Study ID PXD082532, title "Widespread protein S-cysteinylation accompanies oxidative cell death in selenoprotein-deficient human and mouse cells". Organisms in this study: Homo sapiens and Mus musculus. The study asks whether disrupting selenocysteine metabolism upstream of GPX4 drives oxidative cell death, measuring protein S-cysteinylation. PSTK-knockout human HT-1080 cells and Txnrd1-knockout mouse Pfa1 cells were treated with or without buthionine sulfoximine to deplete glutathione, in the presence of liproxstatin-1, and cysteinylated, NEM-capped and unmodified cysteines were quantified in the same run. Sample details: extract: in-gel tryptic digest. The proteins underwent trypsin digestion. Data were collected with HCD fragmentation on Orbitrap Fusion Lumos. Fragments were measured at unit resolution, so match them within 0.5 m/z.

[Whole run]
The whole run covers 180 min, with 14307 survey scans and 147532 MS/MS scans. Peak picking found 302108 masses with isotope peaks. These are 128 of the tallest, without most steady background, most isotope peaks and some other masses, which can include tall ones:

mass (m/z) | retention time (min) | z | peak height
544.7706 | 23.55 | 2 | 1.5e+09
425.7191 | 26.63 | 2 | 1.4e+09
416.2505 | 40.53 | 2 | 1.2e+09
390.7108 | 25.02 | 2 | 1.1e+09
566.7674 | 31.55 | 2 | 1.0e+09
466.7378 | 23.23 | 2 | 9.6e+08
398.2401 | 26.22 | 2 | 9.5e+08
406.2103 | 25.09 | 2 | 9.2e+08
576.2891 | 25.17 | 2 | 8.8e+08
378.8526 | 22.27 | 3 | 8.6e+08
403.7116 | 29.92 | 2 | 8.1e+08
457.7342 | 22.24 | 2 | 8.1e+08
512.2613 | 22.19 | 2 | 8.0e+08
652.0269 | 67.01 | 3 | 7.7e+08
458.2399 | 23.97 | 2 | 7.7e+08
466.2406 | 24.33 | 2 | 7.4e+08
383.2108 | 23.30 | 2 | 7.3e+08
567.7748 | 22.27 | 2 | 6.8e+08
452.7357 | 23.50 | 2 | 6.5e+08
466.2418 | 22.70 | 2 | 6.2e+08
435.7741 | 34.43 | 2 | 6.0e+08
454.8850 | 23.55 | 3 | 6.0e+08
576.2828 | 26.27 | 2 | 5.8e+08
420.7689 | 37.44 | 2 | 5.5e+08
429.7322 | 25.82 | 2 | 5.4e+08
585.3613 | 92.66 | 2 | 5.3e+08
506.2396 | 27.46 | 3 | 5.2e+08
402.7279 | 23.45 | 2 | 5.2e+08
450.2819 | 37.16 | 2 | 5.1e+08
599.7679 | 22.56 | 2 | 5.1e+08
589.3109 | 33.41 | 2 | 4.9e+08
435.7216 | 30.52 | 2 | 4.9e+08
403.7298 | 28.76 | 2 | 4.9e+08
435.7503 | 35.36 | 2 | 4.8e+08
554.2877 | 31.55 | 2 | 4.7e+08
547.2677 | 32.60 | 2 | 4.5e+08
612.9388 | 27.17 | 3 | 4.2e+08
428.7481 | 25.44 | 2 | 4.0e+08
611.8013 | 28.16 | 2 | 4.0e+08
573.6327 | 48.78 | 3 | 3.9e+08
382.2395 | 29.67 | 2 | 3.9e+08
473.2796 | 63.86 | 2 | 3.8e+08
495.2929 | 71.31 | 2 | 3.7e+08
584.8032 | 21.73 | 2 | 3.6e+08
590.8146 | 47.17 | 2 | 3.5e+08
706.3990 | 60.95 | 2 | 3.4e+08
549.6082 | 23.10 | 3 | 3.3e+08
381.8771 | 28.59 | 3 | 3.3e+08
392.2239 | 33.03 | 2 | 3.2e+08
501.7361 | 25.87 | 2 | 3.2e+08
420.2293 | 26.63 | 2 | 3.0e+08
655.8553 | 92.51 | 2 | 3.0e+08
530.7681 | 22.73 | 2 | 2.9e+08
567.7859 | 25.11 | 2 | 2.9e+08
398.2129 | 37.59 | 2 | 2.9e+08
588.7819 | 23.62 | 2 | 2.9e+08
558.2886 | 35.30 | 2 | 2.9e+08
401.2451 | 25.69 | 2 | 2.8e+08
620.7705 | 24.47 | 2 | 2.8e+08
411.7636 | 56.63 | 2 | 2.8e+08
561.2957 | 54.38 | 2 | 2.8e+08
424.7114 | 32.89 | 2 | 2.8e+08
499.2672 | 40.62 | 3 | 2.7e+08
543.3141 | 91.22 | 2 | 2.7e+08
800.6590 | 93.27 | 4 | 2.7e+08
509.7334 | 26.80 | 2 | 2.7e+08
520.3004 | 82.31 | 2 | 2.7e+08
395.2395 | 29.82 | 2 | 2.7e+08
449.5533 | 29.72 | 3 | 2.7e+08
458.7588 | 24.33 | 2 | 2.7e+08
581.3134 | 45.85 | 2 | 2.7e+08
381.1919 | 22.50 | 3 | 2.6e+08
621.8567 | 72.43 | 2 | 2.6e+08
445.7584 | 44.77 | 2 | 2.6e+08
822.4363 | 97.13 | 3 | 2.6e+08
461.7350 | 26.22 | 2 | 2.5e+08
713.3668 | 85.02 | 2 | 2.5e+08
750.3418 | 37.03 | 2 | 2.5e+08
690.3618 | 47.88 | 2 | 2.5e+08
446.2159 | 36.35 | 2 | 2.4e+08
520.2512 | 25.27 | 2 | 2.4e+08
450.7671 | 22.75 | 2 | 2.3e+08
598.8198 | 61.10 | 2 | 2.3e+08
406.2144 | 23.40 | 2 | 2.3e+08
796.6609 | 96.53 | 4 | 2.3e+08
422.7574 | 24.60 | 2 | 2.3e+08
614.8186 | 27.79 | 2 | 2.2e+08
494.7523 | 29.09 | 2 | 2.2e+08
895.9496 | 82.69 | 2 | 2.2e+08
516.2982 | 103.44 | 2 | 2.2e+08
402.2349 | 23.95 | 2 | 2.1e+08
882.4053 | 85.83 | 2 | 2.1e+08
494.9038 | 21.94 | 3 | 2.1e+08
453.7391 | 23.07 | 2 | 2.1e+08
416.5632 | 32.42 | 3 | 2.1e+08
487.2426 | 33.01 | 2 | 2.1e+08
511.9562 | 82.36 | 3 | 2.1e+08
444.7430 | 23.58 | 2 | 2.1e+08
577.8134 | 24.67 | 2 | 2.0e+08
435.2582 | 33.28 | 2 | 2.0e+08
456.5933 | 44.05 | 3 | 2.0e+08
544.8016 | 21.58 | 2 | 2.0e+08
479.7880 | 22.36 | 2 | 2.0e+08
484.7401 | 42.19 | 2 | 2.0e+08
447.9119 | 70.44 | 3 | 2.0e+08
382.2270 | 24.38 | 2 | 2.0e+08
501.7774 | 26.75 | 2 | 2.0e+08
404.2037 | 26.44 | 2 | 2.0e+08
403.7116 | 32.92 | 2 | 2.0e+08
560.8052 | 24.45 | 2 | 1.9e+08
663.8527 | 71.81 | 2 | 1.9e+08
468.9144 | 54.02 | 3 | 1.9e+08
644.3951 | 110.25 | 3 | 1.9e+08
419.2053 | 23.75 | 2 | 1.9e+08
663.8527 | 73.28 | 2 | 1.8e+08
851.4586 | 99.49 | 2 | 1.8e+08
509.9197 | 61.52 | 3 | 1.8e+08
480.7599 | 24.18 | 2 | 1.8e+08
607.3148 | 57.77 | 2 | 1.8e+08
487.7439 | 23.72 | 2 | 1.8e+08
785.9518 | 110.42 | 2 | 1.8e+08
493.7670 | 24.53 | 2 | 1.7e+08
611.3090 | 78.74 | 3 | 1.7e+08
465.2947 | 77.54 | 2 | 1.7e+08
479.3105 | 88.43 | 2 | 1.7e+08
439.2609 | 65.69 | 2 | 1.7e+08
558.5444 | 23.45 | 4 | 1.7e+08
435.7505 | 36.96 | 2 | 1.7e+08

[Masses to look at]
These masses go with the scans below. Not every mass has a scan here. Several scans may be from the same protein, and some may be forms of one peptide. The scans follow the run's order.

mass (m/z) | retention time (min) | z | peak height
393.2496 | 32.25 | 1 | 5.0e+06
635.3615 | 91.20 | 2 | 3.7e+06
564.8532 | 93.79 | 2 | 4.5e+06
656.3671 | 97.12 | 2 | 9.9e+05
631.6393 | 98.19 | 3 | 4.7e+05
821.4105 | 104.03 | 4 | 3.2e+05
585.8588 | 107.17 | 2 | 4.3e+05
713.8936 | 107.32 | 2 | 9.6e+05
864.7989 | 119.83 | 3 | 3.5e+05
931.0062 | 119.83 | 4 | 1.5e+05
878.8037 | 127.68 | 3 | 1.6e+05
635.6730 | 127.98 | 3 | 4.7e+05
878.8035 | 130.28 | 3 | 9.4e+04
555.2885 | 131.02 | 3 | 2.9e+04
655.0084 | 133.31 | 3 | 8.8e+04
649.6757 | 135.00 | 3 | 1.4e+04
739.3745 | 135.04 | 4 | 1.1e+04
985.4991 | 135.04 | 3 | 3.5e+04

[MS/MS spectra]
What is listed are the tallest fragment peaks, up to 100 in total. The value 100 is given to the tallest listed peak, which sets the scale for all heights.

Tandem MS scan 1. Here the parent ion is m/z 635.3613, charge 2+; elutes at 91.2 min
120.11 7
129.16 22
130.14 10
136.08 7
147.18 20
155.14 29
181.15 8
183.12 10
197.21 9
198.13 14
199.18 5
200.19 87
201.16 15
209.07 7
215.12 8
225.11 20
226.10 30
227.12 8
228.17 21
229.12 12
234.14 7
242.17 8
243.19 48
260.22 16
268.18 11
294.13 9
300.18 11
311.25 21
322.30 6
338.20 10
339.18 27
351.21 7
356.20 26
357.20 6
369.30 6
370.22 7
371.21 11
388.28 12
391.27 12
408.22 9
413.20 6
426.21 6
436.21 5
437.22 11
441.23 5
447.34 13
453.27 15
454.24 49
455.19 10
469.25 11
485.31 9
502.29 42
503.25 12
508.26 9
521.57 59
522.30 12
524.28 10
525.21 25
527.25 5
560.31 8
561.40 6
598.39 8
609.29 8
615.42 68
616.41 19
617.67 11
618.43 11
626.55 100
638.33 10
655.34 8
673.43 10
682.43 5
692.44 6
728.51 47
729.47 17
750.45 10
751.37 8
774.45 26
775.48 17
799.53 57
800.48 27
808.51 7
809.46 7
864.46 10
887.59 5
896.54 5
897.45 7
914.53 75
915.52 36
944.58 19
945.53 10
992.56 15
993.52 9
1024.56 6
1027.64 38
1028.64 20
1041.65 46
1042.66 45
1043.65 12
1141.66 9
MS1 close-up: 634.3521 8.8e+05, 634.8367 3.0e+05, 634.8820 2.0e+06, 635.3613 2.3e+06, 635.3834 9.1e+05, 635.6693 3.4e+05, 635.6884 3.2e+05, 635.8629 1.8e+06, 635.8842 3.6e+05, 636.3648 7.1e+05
Candidates: {"QNLDALLNQLK": "very high, 99%"}
Assignments:
parent-H2O(2+) 626.55
y8 914.53
y5 615.42
y7 799.53
b4-NH3 454.24
b2 243.19
y6 728.51
y4 502.29
y9 1027.64
y8 M+1 915.52
b2-NH3 226.10
b3-NH3 339.18
y7 M+1 800.48
b3 356.20
b5-NH3 525.21
y1-H2O 129.16
y1 147.18
b2-H2O 225.11
y9 M+1 1028.64
y5 M+1 616.41
y6 M+1 729.47
y2 260.22
b9-H2O 992.56
b4-H2O 453.27
y3 388.28
y4 M+1 503.25
b4-NH3 M+1 455.19
b8-H2O 864.46
b3-H2O 338.20
b5-H2O 524.28
b6-NH3 638.33
b7-H2O 750.45
y10 1141.66
y4-NH3 485.31
y5-NH3 598.39
b6 655.34
a2 215.12
y2-H2O 242.17
y8-NH3 897.45
y3-H2O 370.22
b3 M+1 357.20
y8-H2O 896.54

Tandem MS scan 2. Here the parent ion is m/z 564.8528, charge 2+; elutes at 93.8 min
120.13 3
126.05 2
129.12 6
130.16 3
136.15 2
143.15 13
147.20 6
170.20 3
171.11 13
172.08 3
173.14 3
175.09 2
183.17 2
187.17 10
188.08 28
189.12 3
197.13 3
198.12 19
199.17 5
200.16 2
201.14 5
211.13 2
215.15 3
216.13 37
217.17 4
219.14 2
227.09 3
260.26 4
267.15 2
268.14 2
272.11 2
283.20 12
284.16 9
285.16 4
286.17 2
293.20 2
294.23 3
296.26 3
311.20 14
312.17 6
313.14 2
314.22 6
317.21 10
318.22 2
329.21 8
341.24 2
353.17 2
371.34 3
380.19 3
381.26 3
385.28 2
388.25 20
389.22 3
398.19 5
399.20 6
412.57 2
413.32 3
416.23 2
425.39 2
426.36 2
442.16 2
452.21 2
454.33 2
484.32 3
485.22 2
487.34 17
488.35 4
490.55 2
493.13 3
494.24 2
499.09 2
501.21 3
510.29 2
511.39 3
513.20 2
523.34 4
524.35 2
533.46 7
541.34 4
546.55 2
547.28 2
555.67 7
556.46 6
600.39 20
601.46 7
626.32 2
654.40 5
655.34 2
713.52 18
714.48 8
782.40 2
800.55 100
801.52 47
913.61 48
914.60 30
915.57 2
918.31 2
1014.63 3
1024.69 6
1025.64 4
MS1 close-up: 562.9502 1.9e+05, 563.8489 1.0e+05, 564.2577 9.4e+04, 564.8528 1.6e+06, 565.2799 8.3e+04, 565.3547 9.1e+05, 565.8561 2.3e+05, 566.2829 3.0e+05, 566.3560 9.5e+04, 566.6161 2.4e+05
Candidates: {"NTISLLVAGLK": "very high, 99%"}
Assignments:
y8 800.55
y9 913.61
y8 M+1 801.52
b2 216.13
y9 M+1 914.60
a2 188.08
y4 388.25
y6 600.39
b2-H2O 198.12
y7 713.52
y5 487.34
b3-H2O 311.20
y3 317.21
b3 329.21
y7 M+1 714.48
y6 M+1 601.46
y1 147.20
y1-H2O 129.12
b4-NH3 399.20
b4-H2O 398.19
y5 M+1 488.35
y2 260.26
y4 M+1 389.22
b5-H2O 511.39
y10 1014.63
b4 416.23

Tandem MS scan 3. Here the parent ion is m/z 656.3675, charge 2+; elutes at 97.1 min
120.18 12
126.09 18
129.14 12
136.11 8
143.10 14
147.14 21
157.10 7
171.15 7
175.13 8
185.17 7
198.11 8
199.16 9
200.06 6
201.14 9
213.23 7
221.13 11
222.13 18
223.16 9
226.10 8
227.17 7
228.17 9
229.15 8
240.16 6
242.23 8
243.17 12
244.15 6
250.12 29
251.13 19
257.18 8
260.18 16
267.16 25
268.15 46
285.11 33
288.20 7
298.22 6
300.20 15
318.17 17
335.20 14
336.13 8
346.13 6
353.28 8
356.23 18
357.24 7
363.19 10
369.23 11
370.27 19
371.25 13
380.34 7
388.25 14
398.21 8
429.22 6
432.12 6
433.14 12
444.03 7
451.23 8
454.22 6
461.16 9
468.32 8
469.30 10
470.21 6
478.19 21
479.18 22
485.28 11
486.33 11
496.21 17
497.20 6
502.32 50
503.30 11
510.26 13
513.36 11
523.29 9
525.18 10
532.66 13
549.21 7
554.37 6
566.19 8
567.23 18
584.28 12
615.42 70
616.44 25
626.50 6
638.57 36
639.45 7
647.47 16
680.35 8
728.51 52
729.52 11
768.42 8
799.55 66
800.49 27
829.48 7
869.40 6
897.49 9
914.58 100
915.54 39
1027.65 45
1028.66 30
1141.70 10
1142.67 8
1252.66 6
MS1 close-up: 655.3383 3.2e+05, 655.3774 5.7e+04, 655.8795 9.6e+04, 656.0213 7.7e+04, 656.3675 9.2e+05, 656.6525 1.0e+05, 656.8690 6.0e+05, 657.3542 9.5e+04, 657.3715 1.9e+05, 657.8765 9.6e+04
Against scan 1, the neutral mass is about 42.01 Da heavier. The peaks in common include that scan's y3, y4, y5, y6, y7, y8, y9 and y10. Moved by the same mass: scan 1's b2 to 285.11, b3 to 398.21.
Candidates: {"(+42.01)-QNLDALLNQLK": "high, 85%"}
Assignments:
y8 914.58
y5 615.42
y7 799.55
y6 728.51
y4 502.32
b2-NH3 268.15
y9 1027.65
y8 M+1 915.54
b2 285.11
y9 M+1 1028.66
y7 M+1 800.49
y5 M+1 616.44
b2-H2O 267.16
y1 147.14
a3 or y3-H2O 370.27
b5-NH3 567.23
b4-NH3 496.21
y2 260.18
parent-H2O(2+) 647.47
a1 143.10
y3 388.25
y1-H2O 129.14
y2-NH3 243.17
b5 584.28
y6 M+1 729.52
y4 M+1 503.30
a4 or y4-NH3 485.28
b4 513.36
y10 1141.70
y8-NH3 897.49
b3 398.21
y10 M+1 1142.67
b5-H2O 566.19
b6-NH3 680.35
y2-H2O 242.23
a2 257.18
b1 171.15
b3-H2O 380.34
b4-NH3 M+1 497.20

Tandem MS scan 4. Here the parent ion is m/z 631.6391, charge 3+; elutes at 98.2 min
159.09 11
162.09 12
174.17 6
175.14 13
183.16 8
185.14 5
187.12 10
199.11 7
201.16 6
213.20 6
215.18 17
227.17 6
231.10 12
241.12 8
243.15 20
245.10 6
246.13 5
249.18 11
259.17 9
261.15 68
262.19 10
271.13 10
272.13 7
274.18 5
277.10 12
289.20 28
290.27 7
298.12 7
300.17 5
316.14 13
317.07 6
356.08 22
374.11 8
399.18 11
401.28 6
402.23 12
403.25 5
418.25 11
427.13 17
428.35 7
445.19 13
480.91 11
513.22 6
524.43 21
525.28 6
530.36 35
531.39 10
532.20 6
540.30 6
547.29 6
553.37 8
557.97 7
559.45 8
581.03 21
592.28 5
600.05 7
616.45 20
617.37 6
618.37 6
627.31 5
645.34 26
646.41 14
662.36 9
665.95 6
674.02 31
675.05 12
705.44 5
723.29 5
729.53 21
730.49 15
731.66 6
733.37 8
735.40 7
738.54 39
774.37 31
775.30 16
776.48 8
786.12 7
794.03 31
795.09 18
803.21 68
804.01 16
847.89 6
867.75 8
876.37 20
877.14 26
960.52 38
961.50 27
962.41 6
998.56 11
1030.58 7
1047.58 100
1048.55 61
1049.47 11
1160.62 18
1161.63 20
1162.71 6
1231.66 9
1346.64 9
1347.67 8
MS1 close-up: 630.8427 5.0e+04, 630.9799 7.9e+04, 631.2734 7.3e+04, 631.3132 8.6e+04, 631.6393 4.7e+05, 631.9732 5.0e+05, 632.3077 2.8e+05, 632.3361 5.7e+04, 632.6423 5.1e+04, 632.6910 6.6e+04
Candidates: {"(+42.01)-VFEEDALSWEDKLNR": "high, 85%"}
Assignments:
y8 1047.58
y13(2+) or b13(2+) 803.21
a2 261.15
y8 M+1 1048.55
y12(2+) 738.54
y7 960.52
y4 530.36
b13-H2O(2+) or y13-H2O(2+) 794.03
y6 774.37
y11(2+) 674.02
y2 or b2 289.20
y7 M+1 961.50
y5 645.34
y8(2+) 524.43
y9(2+) 581.03
y12-H2O(2+) 729.53
y10(2+) 616.45
y14(2+) 876.37
y9 1160.62
y6 M+1 775.30
y5 M+1 646.41
y1 175.14
y3 402.23
imm W 159.09
y7(2+) 480.91
b3 418.25
y4 M+1 531.39
b2-H2O or y2-H2O 271.13
y11 1346.64
y10 1231.66
b5 662.36
y11 M+1 1347.67
b6 733.37
b4 547.29
y5-H2O 627.31

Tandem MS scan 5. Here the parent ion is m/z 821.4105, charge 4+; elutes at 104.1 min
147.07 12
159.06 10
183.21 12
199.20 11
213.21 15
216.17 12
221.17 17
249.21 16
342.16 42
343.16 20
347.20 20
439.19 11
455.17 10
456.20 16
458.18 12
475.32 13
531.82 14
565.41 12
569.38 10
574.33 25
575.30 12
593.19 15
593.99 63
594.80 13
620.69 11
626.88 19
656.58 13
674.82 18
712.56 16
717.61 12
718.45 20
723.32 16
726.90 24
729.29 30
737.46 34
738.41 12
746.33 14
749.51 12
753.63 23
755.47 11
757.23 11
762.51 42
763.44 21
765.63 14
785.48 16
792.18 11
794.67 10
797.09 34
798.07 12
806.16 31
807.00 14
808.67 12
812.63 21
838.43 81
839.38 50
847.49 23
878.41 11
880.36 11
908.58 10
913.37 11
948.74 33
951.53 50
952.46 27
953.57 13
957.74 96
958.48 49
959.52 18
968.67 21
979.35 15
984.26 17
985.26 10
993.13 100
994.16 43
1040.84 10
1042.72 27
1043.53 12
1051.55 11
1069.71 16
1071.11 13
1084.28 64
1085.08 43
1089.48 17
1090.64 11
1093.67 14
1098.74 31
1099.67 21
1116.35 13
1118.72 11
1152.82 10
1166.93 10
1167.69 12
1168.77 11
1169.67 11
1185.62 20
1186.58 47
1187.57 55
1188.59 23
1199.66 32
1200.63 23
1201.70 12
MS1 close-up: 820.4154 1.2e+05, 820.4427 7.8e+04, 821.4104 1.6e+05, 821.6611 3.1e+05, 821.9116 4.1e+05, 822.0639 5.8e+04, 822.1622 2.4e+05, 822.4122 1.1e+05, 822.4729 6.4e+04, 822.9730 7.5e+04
Candidates: unidentified

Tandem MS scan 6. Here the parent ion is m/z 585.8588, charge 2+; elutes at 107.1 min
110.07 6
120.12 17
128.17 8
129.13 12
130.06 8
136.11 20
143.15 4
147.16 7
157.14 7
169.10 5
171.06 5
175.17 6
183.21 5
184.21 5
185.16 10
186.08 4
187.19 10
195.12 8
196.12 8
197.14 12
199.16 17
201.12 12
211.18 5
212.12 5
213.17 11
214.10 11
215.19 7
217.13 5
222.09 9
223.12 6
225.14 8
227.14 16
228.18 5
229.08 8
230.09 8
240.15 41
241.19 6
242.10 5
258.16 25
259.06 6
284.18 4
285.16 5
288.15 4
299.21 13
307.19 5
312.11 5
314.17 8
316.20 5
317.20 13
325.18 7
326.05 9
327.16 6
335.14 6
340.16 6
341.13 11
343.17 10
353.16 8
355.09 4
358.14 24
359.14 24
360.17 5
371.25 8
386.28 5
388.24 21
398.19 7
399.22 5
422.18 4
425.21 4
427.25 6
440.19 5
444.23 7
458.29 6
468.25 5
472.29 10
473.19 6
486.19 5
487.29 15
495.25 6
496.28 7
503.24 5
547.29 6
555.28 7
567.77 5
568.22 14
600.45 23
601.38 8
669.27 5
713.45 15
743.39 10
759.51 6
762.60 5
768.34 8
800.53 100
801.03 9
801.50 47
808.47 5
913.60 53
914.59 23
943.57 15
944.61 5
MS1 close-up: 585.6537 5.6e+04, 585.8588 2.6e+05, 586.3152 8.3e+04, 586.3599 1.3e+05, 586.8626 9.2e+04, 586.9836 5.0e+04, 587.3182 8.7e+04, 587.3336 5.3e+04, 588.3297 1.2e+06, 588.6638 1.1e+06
Against scan 2, this peptide measures about 42.01 Da heavier. Shared peaks include scan 2's y1, y3, y4, y5, y6, y7, y8 and y9. Moved by the same mass: scan 2's b2 to 258.16, b4 to 458.29.
Candidates: {"(+42.01)-NTISLLVAGLK": "high, 90%"}
Assignments:
y8 800.53
y9 913.60
b2-H2O 240.15
b2 258.16
y6 600.45
y9 M+1 914.59
y4 388.24
y7 713.45
y5 487.29
y3 317.20
y3-H2O 299.21
y1-H2O or a1 129.13
a3 343.17
a2 230.09
b3-H2O 353.16
y6 M+1 601.38
y1 147.16
b1 157.14
b4 458.29
b4-H2O 440.19

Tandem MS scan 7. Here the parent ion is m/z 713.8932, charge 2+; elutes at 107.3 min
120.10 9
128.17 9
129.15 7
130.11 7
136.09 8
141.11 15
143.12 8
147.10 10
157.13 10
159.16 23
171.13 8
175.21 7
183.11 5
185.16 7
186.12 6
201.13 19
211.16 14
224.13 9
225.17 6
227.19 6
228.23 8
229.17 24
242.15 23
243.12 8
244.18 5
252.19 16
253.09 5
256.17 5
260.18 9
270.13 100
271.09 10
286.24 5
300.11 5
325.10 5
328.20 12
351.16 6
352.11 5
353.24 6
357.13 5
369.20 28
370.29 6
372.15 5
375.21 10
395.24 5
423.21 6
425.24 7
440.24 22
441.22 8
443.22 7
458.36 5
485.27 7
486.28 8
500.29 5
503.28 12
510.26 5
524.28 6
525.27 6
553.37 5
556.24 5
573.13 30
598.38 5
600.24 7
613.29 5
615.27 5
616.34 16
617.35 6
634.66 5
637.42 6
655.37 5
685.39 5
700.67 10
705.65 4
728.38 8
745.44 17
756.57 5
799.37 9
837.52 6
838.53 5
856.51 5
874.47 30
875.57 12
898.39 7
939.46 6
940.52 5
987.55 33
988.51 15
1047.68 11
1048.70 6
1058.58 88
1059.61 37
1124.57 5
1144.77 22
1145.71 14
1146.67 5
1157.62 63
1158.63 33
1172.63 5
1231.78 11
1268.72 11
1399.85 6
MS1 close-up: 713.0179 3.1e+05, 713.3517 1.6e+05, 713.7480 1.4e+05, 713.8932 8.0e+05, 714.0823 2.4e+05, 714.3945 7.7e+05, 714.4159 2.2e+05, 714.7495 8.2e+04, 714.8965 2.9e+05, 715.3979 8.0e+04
Candidates: {"(+42.01)-VQVALEELQDLK": "moderate, 70%"}
Assignments:
b2 270.13
y9 1058.58
y10 1157.62
y9 M+1 1059.61
y10 M+1 1158.63
y8 987.55
y7 874.47
b3 369.20
a2 or y2-H2O 242.15
b4 440.24
y6 745.44
b2-H2O 252.19
y5 616.34
y8 M+1 988.51
y7 M+1 875.57
y4 503.28
y11-NH3 1268.72
y1 147.10
y3 375.21
y2 260.18
y6-NH3 728.38
y4-NH3 486.28
b4 M+1 441.22
y5 M+1 617.35
b3-H2O 351.16
b3 M+1 370.29
b4-NH3 423.21
y3-H2O 357.13
b5 553.37
y5-H2O 598.38
y7-H2O 856.51

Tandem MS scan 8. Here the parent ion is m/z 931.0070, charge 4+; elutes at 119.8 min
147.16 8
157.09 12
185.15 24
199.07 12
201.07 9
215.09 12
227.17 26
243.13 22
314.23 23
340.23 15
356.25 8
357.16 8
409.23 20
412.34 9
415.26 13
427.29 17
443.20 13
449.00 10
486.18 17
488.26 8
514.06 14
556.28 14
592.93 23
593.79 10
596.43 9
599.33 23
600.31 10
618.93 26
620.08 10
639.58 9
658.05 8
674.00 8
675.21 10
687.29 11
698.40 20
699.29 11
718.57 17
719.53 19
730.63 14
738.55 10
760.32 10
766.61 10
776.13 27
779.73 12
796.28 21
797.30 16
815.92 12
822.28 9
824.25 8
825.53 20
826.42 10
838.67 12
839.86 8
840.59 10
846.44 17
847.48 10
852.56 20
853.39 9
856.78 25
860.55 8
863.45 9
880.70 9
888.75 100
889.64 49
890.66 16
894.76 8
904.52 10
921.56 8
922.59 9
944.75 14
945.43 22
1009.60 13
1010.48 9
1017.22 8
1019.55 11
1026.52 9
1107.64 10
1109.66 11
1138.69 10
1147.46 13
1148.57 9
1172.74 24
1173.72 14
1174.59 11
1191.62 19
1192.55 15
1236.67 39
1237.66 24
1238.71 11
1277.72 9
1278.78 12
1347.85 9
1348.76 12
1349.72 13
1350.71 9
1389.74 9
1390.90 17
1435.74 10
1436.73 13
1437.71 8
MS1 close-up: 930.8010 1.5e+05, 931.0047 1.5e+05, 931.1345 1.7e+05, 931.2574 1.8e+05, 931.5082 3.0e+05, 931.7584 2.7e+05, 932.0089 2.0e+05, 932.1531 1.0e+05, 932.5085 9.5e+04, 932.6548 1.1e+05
Candidates: {"IAELEMGLLHLQQNIEIPEISLPIHPM(+15.99)ITNVAK": "very high, 99%"}
Assignments:
y16(2+) 888.75
y11 1236.67
y11 M+1 1237.66
b2 185.15
b3 314.23
b4-H2O 409.23
b15(2+) 852.56
b4 427.29
b5 556.28
y13 1436.73
y12 1349.72
b12 1348.76
b6 687.29
b10 1107.64
y9 1026.52
y12 M+1 1350.71
y1 147.16
y13 M+1 1437.71

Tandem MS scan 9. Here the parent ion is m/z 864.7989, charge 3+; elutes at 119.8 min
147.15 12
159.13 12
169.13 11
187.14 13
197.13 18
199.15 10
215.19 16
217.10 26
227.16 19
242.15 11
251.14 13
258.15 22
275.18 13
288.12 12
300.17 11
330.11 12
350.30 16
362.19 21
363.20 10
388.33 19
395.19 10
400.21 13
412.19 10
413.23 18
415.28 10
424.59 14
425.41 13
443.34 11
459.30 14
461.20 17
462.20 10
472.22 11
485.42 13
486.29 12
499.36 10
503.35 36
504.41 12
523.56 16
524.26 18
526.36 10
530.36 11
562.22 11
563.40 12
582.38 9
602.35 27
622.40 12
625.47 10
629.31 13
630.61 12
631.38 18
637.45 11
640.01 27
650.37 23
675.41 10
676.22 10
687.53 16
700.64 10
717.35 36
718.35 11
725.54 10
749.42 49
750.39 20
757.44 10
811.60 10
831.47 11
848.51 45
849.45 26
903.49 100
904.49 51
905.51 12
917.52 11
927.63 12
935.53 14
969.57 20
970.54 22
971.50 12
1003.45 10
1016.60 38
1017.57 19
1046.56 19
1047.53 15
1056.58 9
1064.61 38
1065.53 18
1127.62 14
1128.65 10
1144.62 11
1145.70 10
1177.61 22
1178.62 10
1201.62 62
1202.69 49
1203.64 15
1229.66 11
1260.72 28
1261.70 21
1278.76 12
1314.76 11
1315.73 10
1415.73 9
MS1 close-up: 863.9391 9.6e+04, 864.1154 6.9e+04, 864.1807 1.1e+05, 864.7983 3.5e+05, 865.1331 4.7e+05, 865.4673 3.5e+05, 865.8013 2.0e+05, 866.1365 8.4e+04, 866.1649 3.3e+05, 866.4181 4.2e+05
Candidates: {"LHVNWVVSELTLGQIWDVDLQK": "very high, 99%"}
Assignments:
y7 903.49
y10 1201.62
y7 M+1 904.49
y10 M+1 1202.69
b6 749.42
b7 848.51
b9 1064.61
y8 1016.60
y6 717.35
y4 503.35
b11-H2O 1260.72
y5 602.35
b11(2+) 640.01
b7 M+1 849.45
b5 650.37
b10 1177.61
y2-NH3 258.15
b11-H2O M+1 1261.70
b6 M+1 750.39
b9-H2O 1046.56
y3 388.33
y8 M+1 1017.57
b9 M+1 1065.53
b3 350.30
b12-H2O(2+) 687.53
y9-NH3 1127.62
b8 935.53
b2 251.14
y2 275.18
imm W 159.13
b11 1278.76
a5 622.40
y1 147.15
y4 M+1 504.41
y11 1314.76
b8-H2O 917.52
b7-NH3 831.47
y6 M+1 718.35
y9 1144.62
y11 M+1 1315.73
b10 M+1 1178.62
y9-NH3 M+1 1128.65
y12 1415.73

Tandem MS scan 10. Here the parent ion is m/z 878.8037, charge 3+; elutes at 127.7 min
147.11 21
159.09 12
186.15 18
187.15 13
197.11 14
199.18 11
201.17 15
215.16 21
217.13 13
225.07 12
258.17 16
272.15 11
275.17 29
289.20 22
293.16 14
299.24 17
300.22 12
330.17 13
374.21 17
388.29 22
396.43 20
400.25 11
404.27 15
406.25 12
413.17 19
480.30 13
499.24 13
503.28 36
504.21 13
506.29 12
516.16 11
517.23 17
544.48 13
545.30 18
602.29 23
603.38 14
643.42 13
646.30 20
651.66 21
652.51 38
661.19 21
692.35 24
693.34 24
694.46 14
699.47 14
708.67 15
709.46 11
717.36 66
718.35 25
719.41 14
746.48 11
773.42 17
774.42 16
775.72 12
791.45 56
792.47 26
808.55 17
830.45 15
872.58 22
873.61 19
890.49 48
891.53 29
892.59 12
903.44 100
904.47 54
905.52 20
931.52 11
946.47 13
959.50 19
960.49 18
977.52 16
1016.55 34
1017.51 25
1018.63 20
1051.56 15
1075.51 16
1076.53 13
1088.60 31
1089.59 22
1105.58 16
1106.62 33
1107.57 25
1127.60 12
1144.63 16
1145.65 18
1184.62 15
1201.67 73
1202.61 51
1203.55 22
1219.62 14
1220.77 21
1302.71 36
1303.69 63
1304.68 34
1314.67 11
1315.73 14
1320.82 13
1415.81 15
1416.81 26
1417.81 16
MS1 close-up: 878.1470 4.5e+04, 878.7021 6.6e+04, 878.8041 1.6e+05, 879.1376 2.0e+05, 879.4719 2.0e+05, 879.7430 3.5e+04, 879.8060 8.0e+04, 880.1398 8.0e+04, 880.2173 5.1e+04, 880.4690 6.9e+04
Compared with scan 9, the neutral mass is about 42.01 Da heavier. Shared peaks include scan 9's y4, y5, y6, y7, y8, y9, y10 and y11. Moved by the same mass: scan 9's b2 to 293.16, b5 to 692.35, b6 to 791.45, b7 to 890.49, b8 to 977.52.
Candidates: {"(+42.01)-LHVNWVVSELTLGQIWDVDLQK": "low, 55%"}
Assignments:
y7 903.44
y10 1201.67
y6 717.36
b6 791.45
y7 M+1 904.47
y10 M+1 1202.61
b7 890.49
y4 503.28
b11-H2O 1302.71
y8 1016.55
b9 1106.62
b9-H2O 1088.60
y2 275.17
b7 M+1 891.53
b6 M+1 792.47
b9 M+1 1107.57
y8 M+1 1017.51
y6 M+1 718.35
b5 692.35
y5 602.29
y3 388.29
y1 147.11
b6(2+) 396.43
b16(2+) or b8-H2O 959.50
b3-H2O 374.21
b6-H2O 773.42
y2-NH3 258.17
b8 977.52
y9 1144.63
y12(2+) or b12-H2O(2+) 708.67
y12 or b12-H2O 1415.81
y10-NH3 1184.62
b10 1219.62
b2 293.16
y4 M+1 504.21
y9-NH3 1127.60
imm W 159.09
b4 506.29
y11 1314.67

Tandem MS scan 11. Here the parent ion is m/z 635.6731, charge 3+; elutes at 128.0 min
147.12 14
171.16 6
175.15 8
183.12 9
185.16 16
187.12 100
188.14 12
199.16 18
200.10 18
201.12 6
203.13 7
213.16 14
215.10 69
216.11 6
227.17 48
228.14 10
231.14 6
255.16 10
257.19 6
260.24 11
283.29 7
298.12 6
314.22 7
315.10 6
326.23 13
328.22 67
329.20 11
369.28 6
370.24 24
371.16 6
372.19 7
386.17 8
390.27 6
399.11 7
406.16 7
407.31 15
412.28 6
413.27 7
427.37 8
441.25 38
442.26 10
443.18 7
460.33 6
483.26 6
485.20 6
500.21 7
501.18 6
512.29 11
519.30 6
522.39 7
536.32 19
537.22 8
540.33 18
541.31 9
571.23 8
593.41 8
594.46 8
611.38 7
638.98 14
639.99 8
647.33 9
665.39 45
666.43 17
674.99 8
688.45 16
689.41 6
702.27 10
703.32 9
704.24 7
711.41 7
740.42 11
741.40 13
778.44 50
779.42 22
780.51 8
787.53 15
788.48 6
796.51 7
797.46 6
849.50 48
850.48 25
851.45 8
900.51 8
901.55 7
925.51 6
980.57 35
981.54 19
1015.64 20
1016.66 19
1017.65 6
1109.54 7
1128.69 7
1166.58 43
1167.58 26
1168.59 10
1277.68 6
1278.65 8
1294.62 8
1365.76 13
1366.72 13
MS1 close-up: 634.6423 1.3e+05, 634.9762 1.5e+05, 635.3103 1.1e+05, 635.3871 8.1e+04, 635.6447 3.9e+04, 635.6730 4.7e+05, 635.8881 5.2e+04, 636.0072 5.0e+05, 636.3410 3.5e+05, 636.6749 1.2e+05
Candidates: {"DVLLVAQGEMALEEFLK": "very high, 99%"}
Assignments:
a2 187.12
b2 215.10
b3 328.22
y6 778.44
y7 849.50
y5 665.39
y10 1166.58
b4 441.25
y8 980.57
y10 M+1 1167.58
y7 M+1 850.48
b7(2+) 370.24
y6 M+1 779.42
y4 536.32
y8 M+1 981.54
b5 540.33
y5 M+1 666.43
y3 407.31
y11-H2O(2+) 638.98
y1 147.12
y12 1365.76
y12 M+1 1366.72
y2 260.24
b4 M+1 442.26
y5-H2O 647.33
b6-H2O 593.41
y11 1294.62
y4 M+1 537.22
b8 796.51
a7 711.41
a4 413.27
b5-H2O 522.39
b6 611.38
y4-NH3 519.30
b9 925.51

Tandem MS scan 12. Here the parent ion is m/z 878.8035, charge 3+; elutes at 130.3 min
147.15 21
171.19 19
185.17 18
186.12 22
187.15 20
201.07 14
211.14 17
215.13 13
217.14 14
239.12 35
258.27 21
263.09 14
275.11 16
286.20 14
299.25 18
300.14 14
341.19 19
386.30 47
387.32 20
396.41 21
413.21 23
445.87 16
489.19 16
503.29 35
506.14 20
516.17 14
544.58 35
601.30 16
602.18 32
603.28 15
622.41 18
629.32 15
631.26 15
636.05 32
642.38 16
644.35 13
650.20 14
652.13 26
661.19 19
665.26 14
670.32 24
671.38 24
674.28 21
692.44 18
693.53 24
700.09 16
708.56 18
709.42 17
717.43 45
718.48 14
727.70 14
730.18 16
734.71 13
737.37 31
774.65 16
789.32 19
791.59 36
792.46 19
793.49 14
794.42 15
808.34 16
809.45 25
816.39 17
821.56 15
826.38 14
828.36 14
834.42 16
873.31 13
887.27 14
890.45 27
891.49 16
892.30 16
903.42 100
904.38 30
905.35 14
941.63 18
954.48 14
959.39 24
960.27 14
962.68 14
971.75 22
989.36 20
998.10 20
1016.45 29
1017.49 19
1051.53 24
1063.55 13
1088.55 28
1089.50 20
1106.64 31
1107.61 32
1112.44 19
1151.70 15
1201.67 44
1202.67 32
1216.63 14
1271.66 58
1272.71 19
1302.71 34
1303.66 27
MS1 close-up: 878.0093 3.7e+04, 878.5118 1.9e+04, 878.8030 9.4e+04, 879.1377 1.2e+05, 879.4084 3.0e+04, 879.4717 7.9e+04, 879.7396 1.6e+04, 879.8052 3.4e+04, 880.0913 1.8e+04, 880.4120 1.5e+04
Relative to scan 9, the neutral mass is about 42.01 Da heavier. Recurring here: that scan's y1, y4, y5, y6, y7, y8 and y10. Moved by the same mass: scan 9's b5 to 692.44, b7 to 890.45, b9 to 1106.64.
Candidates: {"(+42.01)-LHVNWVVSELTLGQIWDVDLQK": "moderate, 80%"}
Assignments:
y7 903.42
y6 717.43
y10 1201.67
y4 503.29
b11-H2O 1302.71
y10 M+1 1202.67
y5 602.18
b9 1106.64
y7 M+1 904.38
y8 1016.45
b9-H2O 1088.55
b7 890.45
b11-H2O M+1 1303.66
b6(2+) 396.41
y1 147.15
y8 M+1 1017.49
b5 692.44
y12(2+) or b12-H2O(2+) 708.56
b7(2+) 445.87
b7 M+1 891.49
y2 or b2-H2O 275.11
y5 M+1 603.28
y6 M+1 718.48

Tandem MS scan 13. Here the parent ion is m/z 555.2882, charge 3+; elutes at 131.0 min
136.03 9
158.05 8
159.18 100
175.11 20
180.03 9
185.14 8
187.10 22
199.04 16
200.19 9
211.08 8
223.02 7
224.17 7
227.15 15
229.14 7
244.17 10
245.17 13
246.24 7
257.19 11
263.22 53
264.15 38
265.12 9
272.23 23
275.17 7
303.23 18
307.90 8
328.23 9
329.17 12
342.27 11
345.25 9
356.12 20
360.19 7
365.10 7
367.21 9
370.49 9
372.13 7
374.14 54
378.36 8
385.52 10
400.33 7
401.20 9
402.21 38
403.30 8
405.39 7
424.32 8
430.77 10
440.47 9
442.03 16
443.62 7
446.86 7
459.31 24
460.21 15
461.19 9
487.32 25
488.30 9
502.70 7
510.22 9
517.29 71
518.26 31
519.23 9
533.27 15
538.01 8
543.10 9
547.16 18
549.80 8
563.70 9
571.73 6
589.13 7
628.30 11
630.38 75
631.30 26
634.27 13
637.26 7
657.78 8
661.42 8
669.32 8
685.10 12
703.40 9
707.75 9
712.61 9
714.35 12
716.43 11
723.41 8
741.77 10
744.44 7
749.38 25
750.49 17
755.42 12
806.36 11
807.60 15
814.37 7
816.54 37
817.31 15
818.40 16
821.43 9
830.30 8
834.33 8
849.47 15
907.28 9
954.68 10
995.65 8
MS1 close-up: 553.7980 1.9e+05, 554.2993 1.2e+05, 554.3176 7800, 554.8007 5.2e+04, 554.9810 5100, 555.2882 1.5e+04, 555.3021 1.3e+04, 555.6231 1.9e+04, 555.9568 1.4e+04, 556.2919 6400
Candidates: {"(+42.01)-IM(+15.99)ALFDVWIDVQR": "high, 85%"}
Assignments:
imm W 159.18
y5 630.38
y4 517.29
b3 374.14
y3 402.21
y6 816.54
y4 M+1 518.26
y5 M+1 631.30
b6 749.38
b4 487.32
a4 459.31
y1 175.11
y2 303.23
b5 634.27
b4 M+1 488.30
y3 M+1 403.30
a2 275.17

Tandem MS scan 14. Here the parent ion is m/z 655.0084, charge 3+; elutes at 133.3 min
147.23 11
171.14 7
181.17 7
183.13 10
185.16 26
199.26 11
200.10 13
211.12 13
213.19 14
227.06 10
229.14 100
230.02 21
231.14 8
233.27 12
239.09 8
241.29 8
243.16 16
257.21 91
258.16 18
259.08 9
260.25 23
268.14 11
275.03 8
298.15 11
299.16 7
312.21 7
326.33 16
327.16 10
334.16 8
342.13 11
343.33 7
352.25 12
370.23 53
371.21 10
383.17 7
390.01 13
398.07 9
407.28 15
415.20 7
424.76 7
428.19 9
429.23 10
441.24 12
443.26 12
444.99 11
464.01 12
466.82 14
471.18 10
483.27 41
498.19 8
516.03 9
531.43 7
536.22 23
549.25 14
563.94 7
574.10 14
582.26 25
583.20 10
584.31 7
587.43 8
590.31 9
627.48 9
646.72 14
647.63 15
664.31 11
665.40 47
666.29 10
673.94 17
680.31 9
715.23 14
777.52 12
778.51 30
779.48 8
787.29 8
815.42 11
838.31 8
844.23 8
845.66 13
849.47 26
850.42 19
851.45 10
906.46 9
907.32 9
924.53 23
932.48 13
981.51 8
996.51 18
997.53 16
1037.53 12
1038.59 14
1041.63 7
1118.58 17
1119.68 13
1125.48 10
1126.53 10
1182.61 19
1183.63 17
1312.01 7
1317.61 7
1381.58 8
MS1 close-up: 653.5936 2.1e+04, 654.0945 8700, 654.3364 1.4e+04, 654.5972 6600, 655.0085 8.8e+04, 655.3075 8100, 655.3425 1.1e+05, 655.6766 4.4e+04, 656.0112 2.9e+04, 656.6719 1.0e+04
Compared with scan 11, this peptide measures about 58.01 Da heavier. Shared peaks include scan 11's y1, y2, y3, y4, y5, y6 and y7.
Candidates: {"(+42.01)-DVLLVAQGEM(+15.99)ALEEFLK": "high, 85%"}
Assignments:
a2 229.14
b2 257.21
b3 370.23
y5 665.40
b4 483.27
y6 778.51
y7 849.47
y4 536.22
y2 260.25
y10 1182.61
y8 996.51
y10 M+1 1183.63
y2-NH3 243.16
y3 407.28
b3-H2O 352.25
y1 147.23
a3 342.13
y5 M+1 666.29
y9 1125.48
b3 M+1 371.21
y6 M+1 779.48
b2-H2O 239.09

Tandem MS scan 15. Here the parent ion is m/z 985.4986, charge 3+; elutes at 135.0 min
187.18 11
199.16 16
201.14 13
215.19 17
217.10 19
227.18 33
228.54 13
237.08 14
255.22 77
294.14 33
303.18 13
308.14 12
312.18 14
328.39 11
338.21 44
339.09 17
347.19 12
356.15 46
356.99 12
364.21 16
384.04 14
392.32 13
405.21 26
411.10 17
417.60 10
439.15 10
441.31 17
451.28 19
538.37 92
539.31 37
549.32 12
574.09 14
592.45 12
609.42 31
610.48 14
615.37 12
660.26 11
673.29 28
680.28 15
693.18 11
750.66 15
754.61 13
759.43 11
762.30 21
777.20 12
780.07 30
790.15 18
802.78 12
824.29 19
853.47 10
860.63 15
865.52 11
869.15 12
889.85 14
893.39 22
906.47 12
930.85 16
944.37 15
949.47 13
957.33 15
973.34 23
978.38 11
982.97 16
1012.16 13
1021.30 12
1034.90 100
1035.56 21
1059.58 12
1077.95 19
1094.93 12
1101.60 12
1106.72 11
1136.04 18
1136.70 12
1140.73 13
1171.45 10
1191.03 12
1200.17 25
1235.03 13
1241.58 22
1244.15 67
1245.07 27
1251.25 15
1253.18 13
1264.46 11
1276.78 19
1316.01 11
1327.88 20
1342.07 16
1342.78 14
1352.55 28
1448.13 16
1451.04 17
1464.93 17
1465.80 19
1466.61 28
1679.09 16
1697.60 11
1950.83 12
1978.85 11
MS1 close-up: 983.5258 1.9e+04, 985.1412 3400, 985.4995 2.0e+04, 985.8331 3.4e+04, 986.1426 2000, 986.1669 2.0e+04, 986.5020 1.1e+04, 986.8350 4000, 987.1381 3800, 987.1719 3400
Candidates: {"(+42.01)-VLTLSEDSPYETLHSFISNAVAPFFK": "high, 90%"}
Assignments:
y18(2+) 1034.90
y4 538.37
b2 255.22
b3 356.15
b3-H2O 338.21
y4 M+1 539.31
y2 294.14
a2 227.18
y5 609.42
y21(2+) or b22-H2O(2+) 1200.17
y8 893.39
y12 1327.88
b11 1276.78
b4-H2O 451.28
y13 M+1 1465.80
y20(2+) 1136.04
y3 441.31
y13 1464.93
y15 1679.09
y5 M+1 610.48
b3 M+1 356.99
y5-NH3 592.45
a3 328.39

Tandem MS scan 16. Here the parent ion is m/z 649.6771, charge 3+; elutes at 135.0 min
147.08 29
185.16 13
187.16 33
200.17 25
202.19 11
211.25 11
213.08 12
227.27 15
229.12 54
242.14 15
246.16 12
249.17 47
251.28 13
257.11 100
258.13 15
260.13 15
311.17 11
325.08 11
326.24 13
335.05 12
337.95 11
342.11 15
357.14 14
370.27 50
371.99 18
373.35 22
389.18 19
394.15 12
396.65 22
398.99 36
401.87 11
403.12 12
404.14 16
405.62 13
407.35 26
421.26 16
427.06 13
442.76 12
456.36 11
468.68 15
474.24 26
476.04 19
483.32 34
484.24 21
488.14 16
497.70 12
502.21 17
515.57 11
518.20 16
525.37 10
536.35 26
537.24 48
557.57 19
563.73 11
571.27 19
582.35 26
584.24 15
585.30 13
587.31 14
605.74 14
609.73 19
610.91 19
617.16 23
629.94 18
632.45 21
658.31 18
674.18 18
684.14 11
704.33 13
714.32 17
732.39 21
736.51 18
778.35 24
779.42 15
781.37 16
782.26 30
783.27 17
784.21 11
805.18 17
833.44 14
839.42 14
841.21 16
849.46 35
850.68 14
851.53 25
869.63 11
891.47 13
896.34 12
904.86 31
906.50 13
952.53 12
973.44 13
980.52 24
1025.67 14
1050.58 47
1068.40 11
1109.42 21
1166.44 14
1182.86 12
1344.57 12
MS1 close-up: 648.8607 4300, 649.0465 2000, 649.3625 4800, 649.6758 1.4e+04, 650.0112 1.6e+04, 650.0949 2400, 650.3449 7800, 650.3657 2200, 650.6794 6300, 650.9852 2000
Against scan 14, this peptide measures about 15.99 Da lighter. Shared peaks include scan 14's b3, b4, y1, y2, y3, y4, y6 and y7. Moved by the same mass: scan 14's y8 to 980.52.
Candidates: {"(+42.01)-DVLLVAQGEMALEEFLK": "high, 85%"}
Assignments:
b2 257.11
a2 229.12
b3 370.27
y7 849.46
b4 483.32
y1 147.08
y4 536.35
y3 407.35
b5 582.35
y8 980.52
y6 778.35
b7 781.37
y2 260.13
y6 M+1 779.42

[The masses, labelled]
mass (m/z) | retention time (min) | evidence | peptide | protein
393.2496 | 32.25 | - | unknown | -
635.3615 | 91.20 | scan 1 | QNLDALLNQLK | DYNC1H1
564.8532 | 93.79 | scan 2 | NTISLLVAGLK | DYNC1H1
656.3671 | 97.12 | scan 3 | (+42.01)-QNLDALLNQLK | DYNC1H1
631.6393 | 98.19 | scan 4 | (+42.01)-VFEEDALSWEDKLNR | DYNC1H1
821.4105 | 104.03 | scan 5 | unknown | -
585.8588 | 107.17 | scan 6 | (+42.01)-NTISLLVAGLK | DYNC1H1
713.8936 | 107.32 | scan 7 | (+42.01)-VQVALEELQDLK (uncertain) | DYNC1H1, if the peptide is right
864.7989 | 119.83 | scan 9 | LHVNWVVSELTLGQIWDVDLQK | DYNC1H1
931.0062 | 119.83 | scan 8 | IAELEMGLLHLQQNIEIPEISLPIHPM(+15.99)ITNVAK | DYNC1H1
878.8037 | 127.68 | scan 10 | (+42.01)-LHVNWVVSELTLGQIWDVDLQK (uncertain) | DYNC1H1, if the peptide is right
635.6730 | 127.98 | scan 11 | DVLLVAQGEMALEEFLK | DYNC1H1
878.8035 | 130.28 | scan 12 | (+42.01)-LHVNWVVSELTLGQIWDVDLQK (uncertain) | DYNC1H1, if the peptide is right
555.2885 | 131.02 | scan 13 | (+42.01)-IM(+15.99)ALFDVWIDVQR | DYNC1H1
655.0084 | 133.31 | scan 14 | (+42.01)-DVLLVAQGEM(+15.99)ALEEFLK | DYNC1H1
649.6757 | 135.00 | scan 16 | (+42.01)-DVLLVAQGEMALEEFLK | DYNC1H1
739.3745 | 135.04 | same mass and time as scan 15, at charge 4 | (+42.01)-VLTLSEDSPYETLHSFISNAVAPFFK | DYNC1H1
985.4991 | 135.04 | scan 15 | (+42.01)-VLTLSEDSPYETLHSFISNAVAPFFK | DYNC1H1

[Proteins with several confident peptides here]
- Scans 1, 2, 3, 4, 6, 8, 9, 11, 13, 14, 15 and 16: 8 peptides of Cytoplasmic dynein 1 heavy chain 1 (DYNC1H1, Q14204, Homo sapiens). These scans cover residues 137-162, 186-218, 799-809, 1361-1371, 1420-1441, 1448-1464 and 1515-1542 of its 4646 residues. Scans 7, 10 and 12 may belong here too.